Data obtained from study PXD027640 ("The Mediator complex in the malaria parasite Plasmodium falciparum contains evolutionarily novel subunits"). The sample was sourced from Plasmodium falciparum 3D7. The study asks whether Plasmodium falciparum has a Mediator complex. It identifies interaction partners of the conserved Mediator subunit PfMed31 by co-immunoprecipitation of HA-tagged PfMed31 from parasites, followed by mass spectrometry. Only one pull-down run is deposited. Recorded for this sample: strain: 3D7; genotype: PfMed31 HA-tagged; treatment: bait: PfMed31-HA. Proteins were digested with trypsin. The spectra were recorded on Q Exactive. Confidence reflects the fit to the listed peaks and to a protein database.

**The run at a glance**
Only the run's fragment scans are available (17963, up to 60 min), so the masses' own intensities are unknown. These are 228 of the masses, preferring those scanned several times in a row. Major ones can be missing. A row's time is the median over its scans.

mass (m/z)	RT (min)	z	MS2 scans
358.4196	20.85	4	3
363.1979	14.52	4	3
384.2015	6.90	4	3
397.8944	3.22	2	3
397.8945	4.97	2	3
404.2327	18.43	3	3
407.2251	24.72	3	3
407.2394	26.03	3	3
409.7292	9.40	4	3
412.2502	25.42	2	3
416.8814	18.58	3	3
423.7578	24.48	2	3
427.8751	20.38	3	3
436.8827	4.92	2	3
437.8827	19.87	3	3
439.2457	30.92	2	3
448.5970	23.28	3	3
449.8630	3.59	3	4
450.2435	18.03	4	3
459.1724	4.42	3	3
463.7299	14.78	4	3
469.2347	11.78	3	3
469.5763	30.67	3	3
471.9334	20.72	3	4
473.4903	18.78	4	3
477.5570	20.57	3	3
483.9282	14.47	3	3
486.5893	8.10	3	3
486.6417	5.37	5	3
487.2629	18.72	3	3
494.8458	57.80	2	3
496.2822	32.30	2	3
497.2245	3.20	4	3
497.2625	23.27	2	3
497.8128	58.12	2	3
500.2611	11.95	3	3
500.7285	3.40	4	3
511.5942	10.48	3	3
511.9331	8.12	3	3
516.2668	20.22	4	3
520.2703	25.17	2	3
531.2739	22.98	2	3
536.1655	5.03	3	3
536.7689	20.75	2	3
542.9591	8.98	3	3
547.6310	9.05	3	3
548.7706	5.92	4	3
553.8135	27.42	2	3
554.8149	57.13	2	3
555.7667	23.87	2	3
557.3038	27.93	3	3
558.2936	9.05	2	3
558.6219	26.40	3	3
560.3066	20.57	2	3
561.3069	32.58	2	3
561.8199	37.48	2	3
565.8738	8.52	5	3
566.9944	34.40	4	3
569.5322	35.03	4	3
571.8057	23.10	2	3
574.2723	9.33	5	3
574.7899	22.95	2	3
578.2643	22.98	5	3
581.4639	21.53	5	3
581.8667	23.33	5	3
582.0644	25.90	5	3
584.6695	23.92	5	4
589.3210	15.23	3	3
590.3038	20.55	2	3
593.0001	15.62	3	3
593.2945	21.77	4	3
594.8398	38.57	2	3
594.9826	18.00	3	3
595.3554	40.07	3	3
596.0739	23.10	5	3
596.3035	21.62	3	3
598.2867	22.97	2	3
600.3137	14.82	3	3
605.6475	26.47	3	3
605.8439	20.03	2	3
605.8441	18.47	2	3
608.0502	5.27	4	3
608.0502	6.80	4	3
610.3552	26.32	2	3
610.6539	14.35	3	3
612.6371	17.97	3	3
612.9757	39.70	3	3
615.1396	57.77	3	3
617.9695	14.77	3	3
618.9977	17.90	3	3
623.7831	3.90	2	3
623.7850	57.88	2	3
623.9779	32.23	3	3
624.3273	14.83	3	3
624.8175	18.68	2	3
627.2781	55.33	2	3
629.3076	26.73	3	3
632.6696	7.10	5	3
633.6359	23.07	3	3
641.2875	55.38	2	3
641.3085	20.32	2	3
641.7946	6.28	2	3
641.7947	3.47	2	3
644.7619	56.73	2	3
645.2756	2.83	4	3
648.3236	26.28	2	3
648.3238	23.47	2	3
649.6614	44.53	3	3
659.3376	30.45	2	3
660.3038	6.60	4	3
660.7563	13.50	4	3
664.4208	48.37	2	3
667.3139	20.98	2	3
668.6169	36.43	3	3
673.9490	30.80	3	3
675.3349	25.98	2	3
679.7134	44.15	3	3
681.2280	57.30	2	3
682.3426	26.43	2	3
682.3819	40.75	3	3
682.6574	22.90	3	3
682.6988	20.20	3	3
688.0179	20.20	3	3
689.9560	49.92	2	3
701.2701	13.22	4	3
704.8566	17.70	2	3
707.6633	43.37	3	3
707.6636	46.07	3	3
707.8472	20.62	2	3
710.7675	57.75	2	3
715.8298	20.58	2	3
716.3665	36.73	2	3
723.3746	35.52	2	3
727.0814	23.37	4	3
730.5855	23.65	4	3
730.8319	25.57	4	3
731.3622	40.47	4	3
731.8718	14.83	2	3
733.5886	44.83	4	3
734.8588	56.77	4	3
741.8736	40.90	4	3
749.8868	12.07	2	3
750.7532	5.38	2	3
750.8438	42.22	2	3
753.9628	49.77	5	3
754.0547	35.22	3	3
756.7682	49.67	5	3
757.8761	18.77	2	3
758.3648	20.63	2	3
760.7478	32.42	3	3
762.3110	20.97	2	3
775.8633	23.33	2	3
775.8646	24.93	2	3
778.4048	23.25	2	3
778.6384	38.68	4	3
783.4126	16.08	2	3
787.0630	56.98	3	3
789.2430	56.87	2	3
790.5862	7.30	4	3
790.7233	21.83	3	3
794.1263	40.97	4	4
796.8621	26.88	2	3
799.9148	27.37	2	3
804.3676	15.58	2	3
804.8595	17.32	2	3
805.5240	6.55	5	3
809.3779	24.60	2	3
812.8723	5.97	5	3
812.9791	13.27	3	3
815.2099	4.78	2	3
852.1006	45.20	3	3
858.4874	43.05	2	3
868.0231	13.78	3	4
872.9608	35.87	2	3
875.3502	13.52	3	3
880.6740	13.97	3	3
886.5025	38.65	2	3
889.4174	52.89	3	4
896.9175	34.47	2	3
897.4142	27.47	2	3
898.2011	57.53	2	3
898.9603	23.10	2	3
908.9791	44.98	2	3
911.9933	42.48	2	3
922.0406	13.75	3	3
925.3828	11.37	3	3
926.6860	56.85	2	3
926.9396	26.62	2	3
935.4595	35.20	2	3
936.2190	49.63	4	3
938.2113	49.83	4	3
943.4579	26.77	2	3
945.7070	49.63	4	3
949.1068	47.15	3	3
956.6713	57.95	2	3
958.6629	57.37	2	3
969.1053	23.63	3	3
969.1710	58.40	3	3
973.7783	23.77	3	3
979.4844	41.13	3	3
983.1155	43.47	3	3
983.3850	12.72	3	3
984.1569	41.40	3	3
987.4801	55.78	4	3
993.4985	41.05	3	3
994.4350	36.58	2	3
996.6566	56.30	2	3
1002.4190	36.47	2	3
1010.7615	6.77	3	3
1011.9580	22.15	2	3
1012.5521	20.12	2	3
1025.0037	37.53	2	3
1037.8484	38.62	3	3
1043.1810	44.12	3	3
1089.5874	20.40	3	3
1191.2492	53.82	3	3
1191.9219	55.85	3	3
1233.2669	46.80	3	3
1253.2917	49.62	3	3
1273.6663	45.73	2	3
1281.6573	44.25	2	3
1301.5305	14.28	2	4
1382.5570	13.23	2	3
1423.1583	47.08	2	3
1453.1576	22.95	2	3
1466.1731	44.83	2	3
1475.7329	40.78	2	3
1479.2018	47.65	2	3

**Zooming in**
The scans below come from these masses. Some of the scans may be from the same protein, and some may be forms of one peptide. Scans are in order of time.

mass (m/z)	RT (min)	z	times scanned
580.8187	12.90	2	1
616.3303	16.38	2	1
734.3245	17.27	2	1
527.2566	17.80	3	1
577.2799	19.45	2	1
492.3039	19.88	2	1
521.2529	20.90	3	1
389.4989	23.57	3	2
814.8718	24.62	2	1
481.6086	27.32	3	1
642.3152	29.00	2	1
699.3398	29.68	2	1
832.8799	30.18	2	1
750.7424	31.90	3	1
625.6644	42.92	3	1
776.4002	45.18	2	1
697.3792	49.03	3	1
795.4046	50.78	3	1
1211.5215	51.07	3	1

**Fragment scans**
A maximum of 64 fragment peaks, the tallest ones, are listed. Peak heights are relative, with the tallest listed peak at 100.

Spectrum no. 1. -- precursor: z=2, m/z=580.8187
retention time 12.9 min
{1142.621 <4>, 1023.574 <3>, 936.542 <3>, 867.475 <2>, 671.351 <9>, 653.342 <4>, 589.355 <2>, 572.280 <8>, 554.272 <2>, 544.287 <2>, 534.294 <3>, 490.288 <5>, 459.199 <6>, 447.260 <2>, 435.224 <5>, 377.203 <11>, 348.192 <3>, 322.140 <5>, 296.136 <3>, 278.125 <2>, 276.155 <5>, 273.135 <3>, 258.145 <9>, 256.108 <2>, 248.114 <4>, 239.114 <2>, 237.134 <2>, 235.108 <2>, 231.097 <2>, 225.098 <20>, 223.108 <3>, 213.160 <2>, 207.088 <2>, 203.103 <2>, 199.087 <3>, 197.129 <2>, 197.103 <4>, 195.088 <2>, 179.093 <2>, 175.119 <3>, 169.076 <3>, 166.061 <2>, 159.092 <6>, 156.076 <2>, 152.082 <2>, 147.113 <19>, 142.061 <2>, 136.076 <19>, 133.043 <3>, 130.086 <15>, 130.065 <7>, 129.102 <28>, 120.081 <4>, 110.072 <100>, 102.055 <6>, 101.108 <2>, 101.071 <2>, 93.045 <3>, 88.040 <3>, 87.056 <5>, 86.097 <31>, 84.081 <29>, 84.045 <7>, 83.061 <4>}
Best match: HSAYIVITEK
Estimated probability: 99%
From: Protein AMR3 (PF3D7_1305100, Q8IER5)
Interpreted peaks: 84.045 immonium E-H2O, 84.081 immonium K-NH3, 86.097 immonium L/I, 101.108 immonium K, 102.055 immonium E, 110.072 immonium H, 129.102 y1-H2O, 130.086 y1-NH3, 136.076 immonium Y, 147.113 y1, 197.103 a2, 203.103 TE-CO internal, 207.088 b2-H2O, 213.160 IV internal, 225.098 b2, 231.097 TE internal, 235.108 AY internal, 258.145 y2-H2O, 276.155 y2, 278.125 b3-H2O, 296.136 b3, 322.140 SAY internal, 348.192 AYI internal, 377.203 y3, 435.224 SAYI internal, 447.260 AYIV internal, 459.199 b4, 490.288 y4, 544.287 a5, 554.272 b5-H2O, 572.280 b5, 589.355 y5, 653.342 b6-H2O, 671.351 b6, 867.475 b8-H2O, 936.542 y8, 1023.574 y9

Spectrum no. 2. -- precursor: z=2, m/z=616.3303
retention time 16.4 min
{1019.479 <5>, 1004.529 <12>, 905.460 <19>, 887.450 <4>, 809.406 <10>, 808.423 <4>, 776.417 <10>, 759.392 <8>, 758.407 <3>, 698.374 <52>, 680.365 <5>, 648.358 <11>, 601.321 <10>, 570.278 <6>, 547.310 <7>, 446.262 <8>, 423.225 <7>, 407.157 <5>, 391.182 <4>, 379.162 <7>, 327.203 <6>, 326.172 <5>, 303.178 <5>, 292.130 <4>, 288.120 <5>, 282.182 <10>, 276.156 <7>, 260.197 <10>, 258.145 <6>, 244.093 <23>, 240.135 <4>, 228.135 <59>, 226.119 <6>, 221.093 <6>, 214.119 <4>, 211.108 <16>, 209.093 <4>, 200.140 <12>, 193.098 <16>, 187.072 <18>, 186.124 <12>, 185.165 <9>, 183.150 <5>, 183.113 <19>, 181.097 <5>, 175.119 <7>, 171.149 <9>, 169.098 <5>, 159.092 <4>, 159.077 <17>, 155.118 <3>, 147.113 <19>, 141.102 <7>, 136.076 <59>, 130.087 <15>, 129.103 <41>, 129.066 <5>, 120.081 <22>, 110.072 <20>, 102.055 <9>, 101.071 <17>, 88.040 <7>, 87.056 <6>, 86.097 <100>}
Best match: LNVEQTTGEIK
Estimated probability: 99%
From: histone acetyltransferase (PF3D7_0416400, C0H4A7)
Interpreted peaks: 86.097 immonium L/I, 87.056 immonium N, 101.071 immonium Q, 102.055 immonium E, 129.103 y1-H2O, 130.087 y1-NH3, 147.113 y1, 200.140 a2, 211.108 b2-NH3, 228.135 b2, 260.197 y2, 288.120 TGE internal, 327.203 b3, 446.262 y4, 547.310 y5, 648.358 y6, 758.407 y7-H2O, 759.392 y7-NH3, 776.417 y7, 887.450 y8-H2O, 905.460 y8, 1004.529 y9
Probably mixed in: DAGYQPPLDEK (2+, m/z 616.79): 187.072 b2, 244.093 b3, 276.156 y2, 391.182 y3, 407.157 b4, 601.321 y5, 698.374 y6

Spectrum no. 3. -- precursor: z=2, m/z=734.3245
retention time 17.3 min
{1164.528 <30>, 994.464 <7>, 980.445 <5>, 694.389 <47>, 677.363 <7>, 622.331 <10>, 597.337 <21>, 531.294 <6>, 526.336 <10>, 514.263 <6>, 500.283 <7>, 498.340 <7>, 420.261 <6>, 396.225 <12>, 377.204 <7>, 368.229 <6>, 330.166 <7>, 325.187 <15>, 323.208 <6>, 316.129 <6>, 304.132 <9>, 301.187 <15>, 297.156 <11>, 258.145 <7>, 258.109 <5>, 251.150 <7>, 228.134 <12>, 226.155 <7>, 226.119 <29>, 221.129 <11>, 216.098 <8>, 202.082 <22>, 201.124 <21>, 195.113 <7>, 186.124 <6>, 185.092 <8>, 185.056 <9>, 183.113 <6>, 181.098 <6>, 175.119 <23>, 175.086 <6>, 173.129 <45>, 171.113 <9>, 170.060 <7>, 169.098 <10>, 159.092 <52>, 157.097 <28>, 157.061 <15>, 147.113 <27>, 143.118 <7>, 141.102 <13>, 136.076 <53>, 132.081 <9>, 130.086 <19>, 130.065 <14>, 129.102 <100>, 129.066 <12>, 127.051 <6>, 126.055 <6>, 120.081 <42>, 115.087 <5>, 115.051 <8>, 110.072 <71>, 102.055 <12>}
Best match: GVM[Oxidation]PSENDFSNVR
Estimated probability: 90%
From: Parasitophorous vacuolar protein 1 (PF3D7_1129100, Q8II72)
Interpreted peaks: 102.055 immonium E, 120.081 immonium F, 129.102 a2, 157.097 b2, 175.119 y1, 304.132 b3, 622.331 y5, 980.445 y8, 1164.528 y10

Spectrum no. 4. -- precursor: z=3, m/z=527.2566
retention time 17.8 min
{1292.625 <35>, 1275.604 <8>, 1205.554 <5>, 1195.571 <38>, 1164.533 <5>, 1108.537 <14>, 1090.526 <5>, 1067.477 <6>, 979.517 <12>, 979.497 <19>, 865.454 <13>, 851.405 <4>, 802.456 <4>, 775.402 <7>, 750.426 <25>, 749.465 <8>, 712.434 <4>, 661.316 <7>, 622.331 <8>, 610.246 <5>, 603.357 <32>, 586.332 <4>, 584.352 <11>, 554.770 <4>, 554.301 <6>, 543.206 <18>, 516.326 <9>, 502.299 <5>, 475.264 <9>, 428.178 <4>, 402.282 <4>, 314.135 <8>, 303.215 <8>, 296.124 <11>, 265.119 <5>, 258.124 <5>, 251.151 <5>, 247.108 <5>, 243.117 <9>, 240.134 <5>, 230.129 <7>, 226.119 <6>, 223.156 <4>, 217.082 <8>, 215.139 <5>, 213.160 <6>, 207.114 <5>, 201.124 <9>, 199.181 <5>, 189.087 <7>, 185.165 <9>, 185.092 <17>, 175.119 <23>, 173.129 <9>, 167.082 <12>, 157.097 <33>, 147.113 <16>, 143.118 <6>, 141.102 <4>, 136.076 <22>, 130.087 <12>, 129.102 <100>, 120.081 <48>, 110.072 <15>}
Best match: GVMPSENDFSNVRK
Estimated probability: 99%
From: Parasitophorous vacuolar protein 1 (PF3D7_1129100, Q8II72)
Interpreted peaks: 120.081 immonium F, 129.102 a2, 130.087 y1-NH3, 147.113 y1, 157.097 b2, 167.082 PS-H2O internal, 185.092 PS internal, 189.087 SE-CO internal, 217.082 SE internal, 296.124 PSE-H2O internal, 303.215 y2, 314.135 PSE internal, 402.282 y3, 428.178 PSEN internal, 516.326 y4, 543.206 PSEND internal, 554.770 y9++, 586.332 y5-NH3, 603.357 y5, 750.426 y6, 865.454 y7, 979.497 y8, 1090.526 y9-H2O, 1108.537 y9, 1195.571 y10, 1275.604 y11-NH3, 1292.625 y11

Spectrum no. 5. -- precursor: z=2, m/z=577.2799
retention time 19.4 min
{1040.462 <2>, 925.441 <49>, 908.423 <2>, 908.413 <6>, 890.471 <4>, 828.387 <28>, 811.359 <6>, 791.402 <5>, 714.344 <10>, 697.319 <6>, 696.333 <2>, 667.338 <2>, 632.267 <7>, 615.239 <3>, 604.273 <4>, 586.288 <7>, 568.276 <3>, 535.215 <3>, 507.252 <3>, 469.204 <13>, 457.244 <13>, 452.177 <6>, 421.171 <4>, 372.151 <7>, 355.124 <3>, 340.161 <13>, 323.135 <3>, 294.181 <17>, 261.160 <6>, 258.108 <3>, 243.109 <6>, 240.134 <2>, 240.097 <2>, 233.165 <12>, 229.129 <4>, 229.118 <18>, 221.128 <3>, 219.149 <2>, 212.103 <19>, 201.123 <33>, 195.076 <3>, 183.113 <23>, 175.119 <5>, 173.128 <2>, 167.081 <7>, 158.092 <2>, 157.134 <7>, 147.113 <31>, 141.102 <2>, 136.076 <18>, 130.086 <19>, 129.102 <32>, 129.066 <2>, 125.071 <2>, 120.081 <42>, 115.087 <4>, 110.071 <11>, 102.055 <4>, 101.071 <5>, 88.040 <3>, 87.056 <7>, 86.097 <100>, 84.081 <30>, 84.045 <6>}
Best match: LDPNQEYFK
Estimated probability: 99%
From: Protein AMR3 (PF3D7_1305100, Q8IER5)
Interpreted peaks: 84.045 immonium E-H2O, 84.081 immonium K-NH3, 86.097 immonium L/I, 87.056 immonium N, 88.040 immonium D, 101.071 immonium Q, 102.055 immonium E, 120.081 immonium F, 129.102 y1-H2O, 130.086 y1-NH3, 136.076 immonium Y, 147.113 y1, 201.123 a2, 212.103 PN internal, 229.118 b2, 240.097 QE-H2O internal, 243.109 NQ internal, 258.108 QE internal, 294.181 y2, 340.161 PNQ internal, 372.151 NQE internal, 421.171 QEY internal, 457.244 y3, 469.204 PNQE internal, 535.215 NQEY internal, 568.276 b5, 586.288 y4, 632.267 PNQEY internal, 696.333 y5-H2O, 697.319 b6, 714.344 y5, 811.359 y6-NH3, 828.387 y6, 908.413 y7-NH3, 925.441 y7, 1040.462 y8

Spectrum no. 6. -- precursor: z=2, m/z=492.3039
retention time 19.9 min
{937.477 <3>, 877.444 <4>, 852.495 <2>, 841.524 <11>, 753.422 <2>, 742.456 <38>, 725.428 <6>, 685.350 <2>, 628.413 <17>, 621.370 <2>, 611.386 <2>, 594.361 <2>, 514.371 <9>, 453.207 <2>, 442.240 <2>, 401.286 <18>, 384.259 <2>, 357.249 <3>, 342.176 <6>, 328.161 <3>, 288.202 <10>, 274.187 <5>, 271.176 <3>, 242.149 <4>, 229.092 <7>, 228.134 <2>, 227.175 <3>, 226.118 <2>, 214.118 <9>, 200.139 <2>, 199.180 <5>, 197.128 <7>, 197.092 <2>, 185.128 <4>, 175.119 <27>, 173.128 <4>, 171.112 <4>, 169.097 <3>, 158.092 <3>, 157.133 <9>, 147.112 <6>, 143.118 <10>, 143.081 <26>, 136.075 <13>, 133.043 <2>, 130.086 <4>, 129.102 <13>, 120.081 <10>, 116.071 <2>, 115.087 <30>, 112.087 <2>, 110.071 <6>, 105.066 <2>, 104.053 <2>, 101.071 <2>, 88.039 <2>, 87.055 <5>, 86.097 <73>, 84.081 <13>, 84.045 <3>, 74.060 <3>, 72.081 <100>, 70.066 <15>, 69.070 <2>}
Best match: AAVNNILIR
Estimated probability: 99%
From: histone acetyltransferase (PF3D7_0416400, C0H4A7)
Interpreted peaks: 72.081 immonium V, 86.097 immonium L/I, 87.055 immonium N, 112.087 immonium R-NH3, 115.087 a2, 143.081 b2, 143.118 AV-CO internal, 158.092 y1-NH3, 171.112 AV internal, 175.119 y1, 199.180 IL-CO internal, 200.139 NI-CO internal, 214.118 VN internal, 227.175 IL internal, 228.134 NI internal, 229.092 NN internal, 242.149 b3, 271.176 y2-NH3, 288.202 y2, 328.161 VNN internal, 342.176 NNI internal, 384.259 y3-NH3, 401.286 y3, 453.207 b5-NH3, 514.371 y4, 611.386 y5-NH3, 628.413 y5, 725.428 y6-NH3, 742.456 y6, 841.524 y7

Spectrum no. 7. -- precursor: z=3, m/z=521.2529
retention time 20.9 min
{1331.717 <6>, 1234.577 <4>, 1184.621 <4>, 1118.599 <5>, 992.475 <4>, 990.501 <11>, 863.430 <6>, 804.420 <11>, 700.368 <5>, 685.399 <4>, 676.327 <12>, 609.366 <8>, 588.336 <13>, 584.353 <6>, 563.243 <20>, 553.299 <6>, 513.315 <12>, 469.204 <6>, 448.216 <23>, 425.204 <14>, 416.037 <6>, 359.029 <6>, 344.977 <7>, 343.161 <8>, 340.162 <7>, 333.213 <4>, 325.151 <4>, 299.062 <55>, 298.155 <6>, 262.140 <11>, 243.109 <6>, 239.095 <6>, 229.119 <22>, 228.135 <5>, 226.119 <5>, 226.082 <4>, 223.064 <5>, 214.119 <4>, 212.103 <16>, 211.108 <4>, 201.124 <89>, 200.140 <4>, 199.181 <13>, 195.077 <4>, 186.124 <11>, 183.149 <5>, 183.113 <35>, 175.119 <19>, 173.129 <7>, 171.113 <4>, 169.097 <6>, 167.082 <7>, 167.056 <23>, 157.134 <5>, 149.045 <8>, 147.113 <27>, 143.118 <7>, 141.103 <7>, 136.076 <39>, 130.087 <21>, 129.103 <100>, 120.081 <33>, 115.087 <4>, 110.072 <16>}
Best match: LDPNQEYFKYDK selected as M+2
Estimated probability: 99%
From: Protein AMR3 (PF3D7_1305100, Q8IER5)
Interpreted peaks: 120.081 immonium F, 129.103 y1-H2O, 130.087 y1-NH3, 136.076 immonium Y, 147.113 y1, 201.124 a2, 211.108 b2-H2O, 229.119 b2, 262.140 y2, 340.162 PNQ internal, 425.204 y3, 469.204 PNQE internal, 553.299 y4, 700.368 y5, 863.430 y6, 992.475 y7, 1234.577 y9

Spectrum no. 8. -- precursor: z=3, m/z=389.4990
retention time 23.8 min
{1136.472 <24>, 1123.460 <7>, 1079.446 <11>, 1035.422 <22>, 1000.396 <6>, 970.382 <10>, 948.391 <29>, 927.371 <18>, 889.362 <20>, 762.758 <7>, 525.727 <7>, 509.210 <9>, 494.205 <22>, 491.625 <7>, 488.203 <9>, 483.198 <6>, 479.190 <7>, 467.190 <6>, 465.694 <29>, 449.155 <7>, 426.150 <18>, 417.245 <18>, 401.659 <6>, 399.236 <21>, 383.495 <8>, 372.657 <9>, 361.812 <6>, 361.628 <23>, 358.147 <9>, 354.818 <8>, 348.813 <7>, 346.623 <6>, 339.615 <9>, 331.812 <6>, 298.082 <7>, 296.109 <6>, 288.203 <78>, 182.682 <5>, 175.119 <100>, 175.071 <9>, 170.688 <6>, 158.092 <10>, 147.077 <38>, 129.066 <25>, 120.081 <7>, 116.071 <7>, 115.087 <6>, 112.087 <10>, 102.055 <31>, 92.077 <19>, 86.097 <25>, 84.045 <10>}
Best match: unknown

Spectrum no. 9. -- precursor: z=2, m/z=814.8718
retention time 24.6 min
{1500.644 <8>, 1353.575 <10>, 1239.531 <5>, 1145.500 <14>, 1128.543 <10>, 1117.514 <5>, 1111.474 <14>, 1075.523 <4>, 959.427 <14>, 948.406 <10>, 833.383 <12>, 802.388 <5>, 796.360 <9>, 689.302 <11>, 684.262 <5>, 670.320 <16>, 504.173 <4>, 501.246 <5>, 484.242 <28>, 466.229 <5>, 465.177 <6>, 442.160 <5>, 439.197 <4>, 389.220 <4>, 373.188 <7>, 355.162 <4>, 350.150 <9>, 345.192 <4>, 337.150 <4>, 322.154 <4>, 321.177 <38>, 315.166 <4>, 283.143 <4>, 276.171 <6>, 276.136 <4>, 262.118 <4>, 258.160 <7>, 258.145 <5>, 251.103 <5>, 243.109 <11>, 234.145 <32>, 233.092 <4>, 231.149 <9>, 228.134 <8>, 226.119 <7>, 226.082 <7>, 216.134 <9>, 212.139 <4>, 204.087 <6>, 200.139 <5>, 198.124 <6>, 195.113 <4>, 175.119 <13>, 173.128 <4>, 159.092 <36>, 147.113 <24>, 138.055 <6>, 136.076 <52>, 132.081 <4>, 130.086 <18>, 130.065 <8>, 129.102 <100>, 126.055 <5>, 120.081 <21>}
Best match: KFNQYDYWYSSK
Estimated probability: 99%
From: Protein AMR3 (PF3D7_1305100, Q8IER5)
Interpreted peaks: 120.081 immonium F, 129.102 y1-H2O, 130.086 y1-NH3, 136.076 immonium Y, 147.113 y1, 159.092 immonium W, 216.134 y2-H2O, 233.092 YS-H2O internal, 234.145 y2, 243.109 NQ internal, 251.103 YS internal, 258.160 b2-H2O, 262.118 FN internal, 276.171 b2, 321.177 y3, 322.154 YW-CO internal, 350.150 YW internal, 373.188 b3-NH3, 442.160 YDY internal, 465.177 DYW internal, 466.229 y4-H2O, 484.242 y4, 501.246 b4-NH3, 670.320 y5, 689.302 b10-H2O++, 796.360 b6, 833.383 y6, 948.406 y7, 959.427 b7, 1111.474 y8, 1117.514 a8, 1145.500 b8, 1239.531 y9, 1353.575 y10, 1500.644 y11

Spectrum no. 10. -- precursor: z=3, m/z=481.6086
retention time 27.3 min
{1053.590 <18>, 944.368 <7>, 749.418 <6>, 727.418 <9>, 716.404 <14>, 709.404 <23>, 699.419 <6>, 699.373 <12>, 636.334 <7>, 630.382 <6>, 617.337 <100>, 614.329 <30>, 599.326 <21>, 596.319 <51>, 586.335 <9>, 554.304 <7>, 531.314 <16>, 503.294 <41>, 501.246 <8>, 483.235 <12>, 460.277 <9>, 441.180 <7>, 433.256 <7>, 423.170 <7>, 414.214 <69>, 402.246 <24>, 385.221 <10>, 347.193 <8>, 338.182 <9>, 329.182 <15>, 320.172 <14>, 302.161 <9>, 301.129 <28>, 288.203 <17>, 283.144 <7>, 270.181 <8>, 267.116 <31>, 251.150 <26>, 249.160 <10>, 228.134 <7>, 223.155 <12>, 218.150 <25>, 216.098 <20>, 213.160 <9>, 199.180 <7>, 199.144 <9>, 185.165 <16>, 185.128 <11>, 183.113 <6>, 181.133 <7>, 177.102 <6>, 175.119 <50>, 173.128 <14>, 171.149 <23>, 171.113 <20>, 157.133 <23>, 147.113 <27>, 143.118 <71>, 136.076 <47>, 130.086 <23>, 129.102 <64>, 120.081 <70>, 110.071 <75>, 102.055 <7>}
Best match: IYHLSIVNTNIR
Estimated probability: 99%
From: histone acetyltransferase (PF3D7_0416400, C0H4A7)
Interpreted peaks: 110.071 immonium H, 136.076 immonium Y, 175.119 y1, 185.165 IV-CO internal, 213.160 IV internal, 216.098 NT internal, 223.155 HL-CO internal, 228.134 NI internal, 249.160 a2, 251.150 HL internal, 288.203 y2, 301.129 YH internal, 320.172 HLS-H2O internal, 329.182 TNI internal, 338.182 HLS internal, 385.221 y3-NH3, 402.246 y3, 414.214 b3, 501.246 YHLS internal, 503.294 y4, 586.335 a5, 596.319 b5-H2O, 599.326 y5-H2O, 614.329 b5, 617.337 y5, 699.373 y6-NH3, 699.419 a6, 709.404 b6-H2O, 716.404 y6, 727.418 b6

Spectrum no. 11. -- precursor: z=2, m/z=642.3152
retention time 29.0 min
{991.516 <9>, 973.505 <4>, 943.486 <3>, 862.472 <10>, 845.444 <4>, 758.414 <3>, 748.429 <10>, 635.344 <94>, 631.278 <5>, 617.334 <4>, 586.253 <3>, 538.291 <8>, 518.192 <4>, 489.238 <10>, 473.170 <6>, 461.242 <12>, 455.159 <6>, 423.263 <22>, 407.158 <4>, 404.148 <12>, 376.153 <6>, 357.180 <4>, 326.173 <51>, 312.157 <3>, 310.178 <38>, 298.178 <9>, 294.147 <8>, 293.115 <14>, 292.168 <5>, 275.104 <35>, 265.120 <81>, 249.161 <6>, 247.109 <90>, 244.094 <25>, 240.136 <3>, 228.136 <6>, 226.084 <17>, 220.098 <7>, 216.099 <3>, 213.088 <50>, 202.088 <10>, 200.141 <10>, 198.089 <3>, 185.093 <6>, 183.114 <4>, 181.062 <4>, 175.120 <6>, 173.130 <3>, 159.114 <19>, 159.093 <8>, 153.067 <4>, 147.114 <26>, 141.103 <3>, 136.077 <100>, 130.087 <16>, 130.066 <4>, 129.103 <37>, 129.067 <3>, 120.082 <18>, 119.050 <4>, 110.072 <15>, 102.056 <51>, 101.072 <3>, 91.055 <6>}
Best match: EYENIPDIYK
Estimated probability: 90%
From: Protein AMR3 (PF3D7_1305100, Q8IER5)
Interpreted peaks: 102.056 a1, 129.103 y1-H2O, 130.087 y1-NH3, 136.077 immonium Y, 147.114 y1, 185.093 PD-CO internal, 200.141 NI-CO internal, 213.088 PD internal, 216.099 EN-CO internal, 226.084 EN-H2O internal, 228.136 NI internal, 244.094 EN internal, 265.120 a2, 275.104 b2-H2O, 292.168 y2-H2O, 293.115 b2, 310.178 y2, 326.173 IPD internal, 357.180 ENI internal, 404.148 b3-H2O, 407.158 YEN internal, 423.263 y3, 489.238 PDIY internal, 518.192 b4-H2O, 538.291 y4, 617.334 y5-H2O, 631.278 b5-H2O, 635.344 y5, 748.429 y6, 845.444 y7-NH3, 862.472 y7, 973.505 y8-H2O, 991.516 y8

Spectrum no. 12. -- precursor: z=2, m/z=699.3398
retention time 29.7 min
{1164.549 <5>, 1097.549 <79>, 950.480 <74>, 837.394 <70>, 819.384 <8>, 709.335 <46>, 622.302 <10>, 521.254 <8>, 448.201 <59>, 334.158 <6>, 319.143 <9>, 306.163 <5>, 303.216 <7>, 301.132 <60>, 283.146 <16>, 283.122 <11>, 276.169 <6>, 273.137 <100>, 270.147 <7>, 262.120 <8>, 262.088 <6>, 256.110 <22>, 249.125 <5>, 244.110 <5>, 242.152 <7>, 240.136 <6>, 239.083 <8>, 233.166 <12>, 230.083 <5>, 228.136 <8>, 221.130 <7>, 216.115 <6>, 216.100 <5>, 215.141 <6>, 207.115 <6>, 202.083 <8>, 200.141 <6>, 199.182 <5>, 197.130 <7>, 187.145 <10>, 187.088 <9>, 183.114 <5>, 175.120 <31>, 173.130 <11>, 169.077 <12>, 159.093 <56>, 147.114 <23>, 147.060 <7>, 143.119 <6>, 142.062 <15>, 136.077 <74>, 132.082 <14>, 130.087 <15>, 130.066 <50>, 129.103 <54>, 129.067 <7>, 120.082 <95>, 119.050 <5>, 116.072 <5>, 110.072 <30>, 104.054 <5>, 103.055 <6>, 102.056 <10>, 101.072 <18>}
Best match: NWFIQSTC[Propionamide]ATR
Estimated probability: 40%
From: ADP-ribosylation factor 1 (ARF1, Q7KQL3), if the peptide is right
Interpreted peaks: 101.072 immonium Q, 120.082 immonium F, 159.093 immonium W, 175.120 y1, 216.100 QS internal, 242.152 IQ internal, 273.137 a2, 276.169 y2, 283.122 b2-H2O, 301.132 b2, 306.163 WF-CO internal, 334.158 WF internal, 448.201 b3, 521.254 y4, 622.302 y5, 709.335 y6, 819.384 y7-H2O, 837.394 y7, 950.480 y8, 1097.549 y9

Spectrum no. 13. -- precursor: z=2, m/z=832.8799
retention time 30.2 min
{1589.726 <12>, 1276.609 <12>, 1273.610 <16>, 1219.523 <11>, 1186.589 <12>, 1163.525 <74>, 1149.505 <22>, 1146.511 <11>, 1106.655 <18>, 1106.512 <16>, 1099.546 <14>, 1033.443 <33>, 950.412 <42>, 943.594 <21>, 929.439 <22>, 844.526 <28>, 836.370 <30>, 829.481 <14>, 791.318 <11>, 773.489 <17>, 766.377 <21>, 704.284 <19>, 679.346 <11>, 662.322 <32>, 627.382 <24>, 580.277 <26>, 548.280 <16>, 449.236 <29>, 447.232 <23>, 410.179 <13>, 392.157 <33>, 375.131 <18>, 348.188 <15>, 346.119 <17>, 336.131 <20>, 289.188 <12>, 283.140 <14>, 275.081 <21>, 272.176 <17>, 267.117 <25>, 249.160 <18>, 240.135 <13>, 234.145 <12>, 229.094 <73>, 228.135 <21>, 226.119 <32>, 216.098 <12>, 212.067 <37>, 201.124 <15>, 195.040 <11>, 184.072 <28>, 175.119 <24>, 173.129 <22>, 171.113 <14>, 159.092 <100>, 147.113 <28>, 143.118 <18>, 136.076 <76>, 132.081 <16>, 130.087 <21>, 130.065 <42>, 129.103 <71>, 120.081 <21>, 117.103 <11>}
Best match: NNYSSGIYSVMTNSK
Estimated probability: 99%
From: Splicing factor 3B subunit 2, putative (PF3D7_1461600, Q8IKL7)
Interpreted peaks: 129.103 y1-H2O, 130.087 y1-NH3, 136.076 immonium Y, 147.113 y1, 212.067 b2-NH3, 229.094 b2, 234.145 y2, 348.188 y3, 375.131 b3-NH3, 392.157 b3, 449.236 y4, 580.277 y5, 662.322 y6-NH3, 679.346 y6, 766.377 y7, 929.439 y8, 1099.546 y10, 1186.589 y11, 1273.610 y12

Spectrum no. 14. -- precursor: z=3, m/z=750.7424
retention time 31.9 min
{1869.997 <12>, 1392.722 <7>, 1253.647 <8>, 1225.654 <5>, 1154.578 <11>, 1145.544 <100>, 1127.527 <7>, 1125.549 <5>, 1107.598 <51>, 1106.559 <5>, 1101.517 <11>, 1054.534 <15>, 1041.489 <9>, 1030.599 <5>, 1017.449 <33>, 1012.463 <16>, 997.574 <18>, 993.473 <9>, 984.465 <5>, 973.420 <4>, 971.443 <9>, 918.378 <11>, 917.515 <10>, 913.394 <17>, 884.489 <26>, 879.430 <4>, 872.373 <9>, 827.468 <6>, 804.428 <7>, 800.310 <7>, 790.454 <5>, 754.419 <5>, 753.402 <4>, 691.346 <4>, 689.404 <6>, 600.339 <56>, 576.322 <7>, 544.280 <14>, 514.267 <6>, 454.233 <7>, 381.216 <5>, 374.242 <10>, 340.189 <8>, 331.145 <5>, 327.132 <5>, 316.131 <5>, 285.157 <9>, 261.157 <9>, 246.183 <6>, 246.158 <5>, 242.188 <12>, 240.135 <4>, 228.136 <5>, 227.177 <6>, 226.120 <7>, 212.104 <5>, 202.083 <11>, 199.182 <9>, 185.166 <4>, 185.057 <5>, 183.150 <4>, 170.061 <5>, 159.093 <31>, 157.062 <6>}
Best match: IKPNDKDDDLVIGNIPELNK
Estimated probability: 90%
From: Ribosomal RNA-processing protein 14/surfeit locus protein 6 C-terminal domain-containing protein (PF3D7_0928500, Q8I2M4)
Interpreted peaks: 242.188 b2, 261.157 y2, 285.157 IGN internal, 327.132 PND internal, 340.189 IPE internal, 374.242 y3, 454.233 NIPE internal, 600.339 y5, 827.468 y7, 884.489 y8, 997.574 y9, 1041.489 b9, 1154.578 b10, 1225.654 a11, 1253.647 b11

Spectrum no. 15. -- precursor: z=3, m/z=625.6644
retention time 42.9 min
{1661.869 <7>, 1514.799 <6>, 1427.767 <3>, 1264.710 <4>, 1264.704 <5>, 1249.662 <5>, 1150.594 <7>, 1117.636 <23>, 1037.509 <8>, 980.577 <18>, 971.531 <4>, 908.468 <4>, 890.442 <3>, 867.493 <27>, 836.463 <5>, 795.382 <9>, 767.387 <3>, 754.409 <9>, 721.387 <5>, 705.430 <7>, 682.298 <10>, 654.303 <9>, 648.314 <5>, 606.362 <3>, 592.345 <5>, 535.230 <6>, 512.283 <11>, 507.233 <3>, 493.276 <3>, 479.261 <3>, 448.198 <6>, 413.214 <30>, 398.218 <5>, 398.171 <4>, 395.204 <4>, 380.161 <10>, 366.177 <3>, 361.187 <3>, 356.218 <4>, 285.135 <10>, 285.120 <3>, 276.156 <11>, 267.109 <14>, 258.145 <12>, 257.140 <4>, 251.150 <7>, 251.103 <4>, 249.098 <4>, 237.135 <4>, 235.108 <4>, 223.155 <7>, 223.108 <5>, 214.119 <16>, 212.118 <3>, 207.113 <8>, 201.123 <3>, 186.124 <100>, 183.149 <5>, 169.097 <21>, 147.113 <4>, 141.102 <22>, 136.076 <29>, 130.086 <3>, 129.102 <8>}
Best match: NVFSYFHILEIVHEK
Estimated probability: 99%
From: Protein AMR3 (PF3D7_1305100, Q8IER5)
Interpreted peaks: 129.102 y1-H2O, 130.086 y1-NH3, 136.076 immonium Y, 147.113 y1, 186.124 a2, 207.113 y3++, 214.119 b2, 223.108 SY-CO internal, 223.155 HI-CO internal, 235.108 FS internal, 237.135 VH internal, 249.098 HE-H2O internal, 251.103 SY internal, 251.150 HI internal, 257.140 FH-CO internal, 258.145 y2-H2O, 267.109 HE internal, 276.156 y2, 285.135 FH internal, 356.218 ILE internal, 361.187 b3, 366.177 VHE internal, 380.161 FSY-H2O internal, 395.204 y3-H2O, 398.171 FSY internal, 398.218 FHI internal, 413.214 y3, 448.198 YFH internal, 479.261 EIVH internal, 493.276 HILE internal, 512.283 y4, 535.230 SYFH internal, 754.409 y6, 867.493 y7, 980.577 y8, 1117.636 y9, 1264.704 y10, 1427.767 y11, 1514.799 y12, 1661.869 y13

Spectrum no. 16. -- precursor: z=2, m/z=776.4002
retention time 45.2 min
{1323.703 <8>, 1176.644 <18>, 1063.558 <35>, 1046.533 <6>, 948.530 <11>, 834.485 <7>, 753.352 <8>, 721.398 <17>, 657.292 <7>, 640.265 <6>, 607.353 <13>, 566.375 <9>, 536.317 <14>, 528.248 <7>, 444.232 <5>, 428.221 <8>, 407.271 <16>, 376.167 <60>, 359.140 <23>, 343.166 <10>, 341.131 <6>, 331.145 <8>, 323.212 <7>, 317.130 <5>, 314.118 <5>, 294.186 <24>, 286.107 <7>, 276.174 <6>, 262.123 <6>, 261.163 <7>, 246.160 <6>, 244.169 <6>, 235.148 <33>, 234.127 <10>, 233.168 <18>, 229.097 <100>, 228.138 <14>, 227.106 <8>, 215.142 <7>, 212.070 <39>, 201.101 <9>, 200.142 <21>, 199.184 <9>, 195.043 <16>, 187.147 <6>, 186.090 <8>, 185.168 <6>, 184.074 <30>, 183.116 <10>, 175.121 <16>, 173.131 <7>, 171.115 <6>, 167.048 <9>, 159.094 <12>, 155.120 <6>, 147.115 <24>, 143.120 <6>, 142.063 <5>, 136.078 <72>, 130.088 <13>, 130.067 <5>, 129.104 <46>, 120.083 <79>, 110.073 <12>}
Best match: NNFIDNLNAELFK
Estimated probability: 90%
From: histone acetyltransferase (PF3D7_0416400, C0H4A7)
Interpreted peaks: 120.083 immonium F, 129.104 y1-H2O, 130.088 y1-NH3, 147.115 y1, 186.090 NA internal, 200.142 NL-CO internal, 201.101 a2, 212.070 b2-NH3, 228.138 NL internal, 229.097 b2, 233.168 FI-CO internal, 234.127 NF-CO internal, 261.163 FI internal, 262.123 NF internal, 276.174 y2-H2O, 294.186 y2, 343.166 IDN internal, 359.140 b3-NH3, 376.167 b3, 407.271 y3, 428.221 LNAE internal, 536.317 y4, 607.353 y5, 721.398 y6, 834.485 y7, 948.530 y8, 1046.533 y9-NH3, 1063.558 y9, 1176.644 y10, 1323.703 y11

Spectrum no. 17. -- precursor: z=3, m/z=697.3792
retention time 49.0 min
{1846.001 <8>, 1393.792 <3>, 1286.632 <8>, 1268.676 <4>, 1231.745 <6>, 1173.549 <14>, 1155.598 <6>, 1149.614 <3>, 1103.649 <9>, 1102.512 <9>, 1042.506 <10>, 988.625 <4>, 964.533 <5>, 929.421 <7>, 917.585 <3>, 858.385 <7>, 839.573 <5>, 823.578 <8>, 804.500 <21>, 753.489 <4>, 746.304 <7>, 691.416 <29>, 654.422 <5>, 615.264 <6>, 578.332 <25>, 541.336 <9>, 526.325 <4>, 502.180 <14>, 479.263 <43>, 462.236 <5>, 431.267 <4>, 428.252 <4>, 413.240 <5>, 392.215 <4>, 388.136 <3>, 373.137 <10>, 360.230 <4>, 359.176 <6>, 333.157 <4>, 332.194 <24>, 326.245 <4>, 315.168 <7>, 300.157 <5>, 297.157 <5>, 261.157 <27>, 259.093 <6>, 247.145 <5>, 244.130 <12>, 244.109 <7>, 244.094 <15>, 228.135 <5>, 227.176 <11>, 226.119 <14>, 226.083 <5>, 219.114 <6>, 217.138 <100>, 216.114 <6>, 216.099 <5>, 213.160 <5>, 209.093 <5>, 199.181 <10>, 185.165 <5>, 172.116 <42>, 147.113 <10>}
Best match: MINEEELKDAIILVFANK
Estimated probability: 99%
From: ADP-ribosylation factor 1 (ARF1, Q7KQL3)
Interpreted peaks: 147.113 y1, 185.165 LV-CO internal, 199.181 II-CO internal, 213.160 LV internal, 216.099 NE-CO internal, 217.138 a2, 219.114 FA internal, 226.083 NE-H2O internal, 227.176 II internal, 228.135 IN internal, 244.094 NE internal, 244.130 y2-NH3, 247.145 VF internal, 259.093 EE internal, 261.157 y2, 300.157 DAI internal, 315.168 y3-NH3, 326.245 ILV internal, 332.194 y3, 333.157 FAN internal, 359.176 b3, 360.230 LVF internal, 373.137 NEE internal, 388.136 EEE internal, 413.240 DAII internal, 428.252 LKDA internal, 431.267 LVFA internal, 462.236 y4-NH3, 479.263 y4, 502.180 NEEE internal, 578.332 y5, 691.416 y6, 746.304 b6, 804.500 y7, 917.585 y8, 988.625 y9, 1102.512 b9, 1103.649 y10, 1173.549 b10, 1231.745 y11, 1286.632 b11, 1846.001 y16

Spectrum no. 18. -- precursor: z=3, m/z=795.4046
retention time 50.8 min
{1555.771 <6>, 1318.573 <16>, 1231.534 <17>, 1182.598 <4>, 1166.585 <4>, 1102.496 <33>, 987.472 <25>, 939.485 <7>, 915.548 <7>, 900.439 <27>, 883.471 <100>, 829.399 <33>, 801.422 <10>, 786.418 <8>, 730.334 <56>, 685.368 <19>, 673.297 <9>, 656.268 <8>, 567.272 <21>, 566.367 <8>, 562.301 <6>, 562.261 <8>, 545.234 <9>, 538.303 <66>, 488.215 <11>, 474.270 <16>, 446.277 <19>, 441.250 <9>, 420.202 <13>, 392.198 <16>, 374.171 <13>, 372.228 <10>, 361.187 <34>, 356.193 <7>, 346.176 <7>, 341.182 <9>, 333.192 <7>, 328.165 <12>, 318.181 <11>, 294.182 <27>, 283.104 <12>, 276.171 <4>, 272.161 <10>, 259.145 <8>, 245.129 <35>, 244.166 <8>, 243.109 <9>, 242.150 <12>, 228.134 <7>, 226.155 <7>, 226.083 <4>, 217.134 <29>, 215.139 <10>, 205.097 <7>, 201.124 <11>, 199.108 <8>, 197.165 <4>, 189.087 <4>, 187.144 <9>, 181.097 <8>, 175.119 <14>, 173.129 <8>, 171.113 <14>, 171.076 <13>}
Best match: GVFGIIQNPFENGQPTFPFFK
Estimated probability: 99%
From: Parasitophorous vacuolar protein 1 (PF3D7_1129100, Q8II72)
Interpreted peaks: 276.171 a3, 294.182 y2, 318.181 FGI internal, 328.165 PTF-H2O internal, 333.192 a4, 346.176 PTF internal, 356.193 IQN internal, 361.187 b4, 374.171 PFE internal, 392.198 FPF internal, 441.250 y3, 446.277 a5, 474.270 b5, 488.215 NPFE internal, 538.303 y4, 545.234 PFENG internal, 673.297 PFENGQ internal, 685.368 y5, 786.418 y6, 883.471 y7, 1182.598 y10, 1555.771 y13

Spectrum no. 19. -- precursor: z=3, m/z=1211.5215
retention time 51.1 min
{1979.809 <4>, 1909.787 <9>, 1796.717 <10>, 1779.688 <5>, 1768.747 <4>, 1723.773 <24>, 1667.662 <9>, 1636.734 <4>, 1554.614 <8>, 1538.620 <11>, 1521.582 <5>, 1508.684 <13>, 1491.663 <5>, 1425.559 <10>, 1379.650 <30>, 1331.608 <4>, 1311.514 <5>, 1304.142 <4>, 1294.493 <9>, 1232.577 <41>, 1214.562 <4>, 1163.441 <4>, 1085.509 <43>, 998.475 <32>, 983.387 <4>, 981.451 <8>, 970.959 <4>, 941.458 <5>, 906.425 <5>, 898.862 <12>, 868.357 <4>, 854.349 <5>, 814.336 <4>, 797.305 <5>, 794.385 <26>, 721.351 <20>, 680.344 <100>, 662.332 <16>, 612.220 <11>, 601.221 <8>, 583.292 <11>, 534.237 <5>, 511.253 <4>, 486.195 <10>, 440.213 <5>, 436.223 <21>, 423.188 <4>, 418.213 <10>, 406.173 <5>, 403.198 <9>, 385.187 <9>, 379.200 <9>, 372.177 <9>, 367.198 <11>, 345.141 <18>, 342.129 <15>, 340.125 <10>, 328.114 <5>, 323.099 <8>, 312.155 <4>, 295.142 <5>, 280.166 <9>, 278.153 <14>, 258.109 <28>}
Best match: NQNEDNVDNHMNIEEISQEFFSGFNPFGTMK
Estimated probability: 99%
From: Parasitophorous vacuolar protein 1 (PF3D7_1129100, Q8II72)
Interpreted peaks: 258.109 QE internal, 278.153 y2, 295.142 FF internal, 340.125 b3-NH3, 345.141 SQE internal, 372.177 IEE internal, 379.200 y3, 403.198 PFGT internal, 406.173 SGFN internal, 418.213 y4-H2O, 436.223 y4, 486.195 b4, 534.237 PFGTM internal, 583.292 y5, 601.221 b5, 662.332 y6-H2O, 680.344 y6, 794.385 y7, 797.305 b7-NH3, 814.336 b7, 898.862 b15++, 941.458 y8, 981.451 y9-NH3, 998.475 y9, 1085.509 y10, 1163.441 b10-NH3, 1214.562 y11-H2O, 1232.577 y11, 1311.514 b11, 1379.650 y12, 1425.559 b12, 1491.663 y13-NH3, 1508.684 y13, 1538.620 b13, 1636.734 y14, 1667.662 b14, 1723.773 y15, 1779.688 b15-NH3, 1796.717 b15, 1909.787 b16, 1979.809 b17-NH3

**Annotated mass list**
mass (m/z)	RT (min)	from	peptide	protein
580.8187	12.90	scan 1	HSAYIVITEK	Protein AMR3 (Q8IER5)
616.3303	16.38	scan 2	LNVEQTTGEIK	histone acetyltransferase (C0H4A7)
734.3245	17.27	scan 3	GVM[Oxidation]PSENDFSNVR	Parasitophorous vacuolar protein 1 (Q8II72)
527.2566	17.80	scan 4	GVMPSENDFSNVRK	Parasitophorous vacuolar protein 1 (Q8II72)
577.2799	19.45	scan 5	LDPNQEYFK	Protein AMR3 (Q8IER5)
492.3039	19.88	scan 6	AAVNNILIR	histone acetyltransferase (C0H4A7)
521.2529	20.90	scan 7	LDPNQEYFKYDK selected as M+2	Protein AMR3 (Q8IER5)
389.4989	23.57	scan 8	unknown	-
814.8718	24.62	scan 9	KFNQYDYWYSSK	Protein AMR3 (Q8IER5)
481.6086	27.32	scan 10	IYHLSIVNTNIR	histone acetyltransferase (C0H4A7)
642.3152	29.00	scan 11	EYENIPDIYK	Protein AMR3 (Q8IER5)
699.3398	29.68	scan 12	NWFIQSTC[Propionamide]ATR (only a guess)	ARF1, if the peptide is right
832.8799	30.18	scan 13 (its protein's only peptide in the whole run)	NNYSSGIYSVMTNSK	Splicing factor 3B subunit 2, putative (Q8IKL7) (rests on one peptide)
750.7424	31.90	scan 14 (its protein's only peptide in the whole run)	IKPNDKDDDLVIGNIPELNK	Ribosomal RNA-processing protein 14/surfeit locus protein 6 C-terminal domain-containing protein (Q8I2M4) (rests on one peptide)
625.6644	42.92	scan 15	NVFSYFHILEIVHEK	Protein AMR3 (Q8IER5)
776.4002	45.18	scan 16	NNFIDNLNAELFK	histone acetyltransferase (C0H4A7)
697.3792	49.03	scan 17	MINEEELKDAIILVFANK	ARF1
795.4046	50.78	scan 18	GVFGIIQNPFENGQPTFPFFK	Parasitophorous vacuolar protein 1 (Q8II72)
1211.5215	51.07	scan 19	NQNEDNVDNHMNIEEISQEFFSGFNPFGTMK	Parasitophorous vacuolar protein 1 (Q8II72)

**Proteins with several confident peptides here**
- Scans 1, 5, 7, 9, 11 and 15: 6 peptides of Protein AMR3 (PF3D7_1305100, Q8IER5). These scans cover residues 100-109, 113-124, 129-138, 145-156 and 181-195 of its 420 residues.
- Scans 2, 6, 10 and 16: 4 peptides of histone acetyltransferase (PF3D7_0416400, C0H4A7). These scans cover residues 9-19, 275-283, 674-686 and 1061-1072 of its 1259 residues.
- Scans 3, 4, 18 and 19: 4 peptides of Parasitophorous vacuolar protein 1 (PF3D7_1129100, Q8II72). These scans cover residues 121-134, 162-192 and 398-418 of its 452 residues.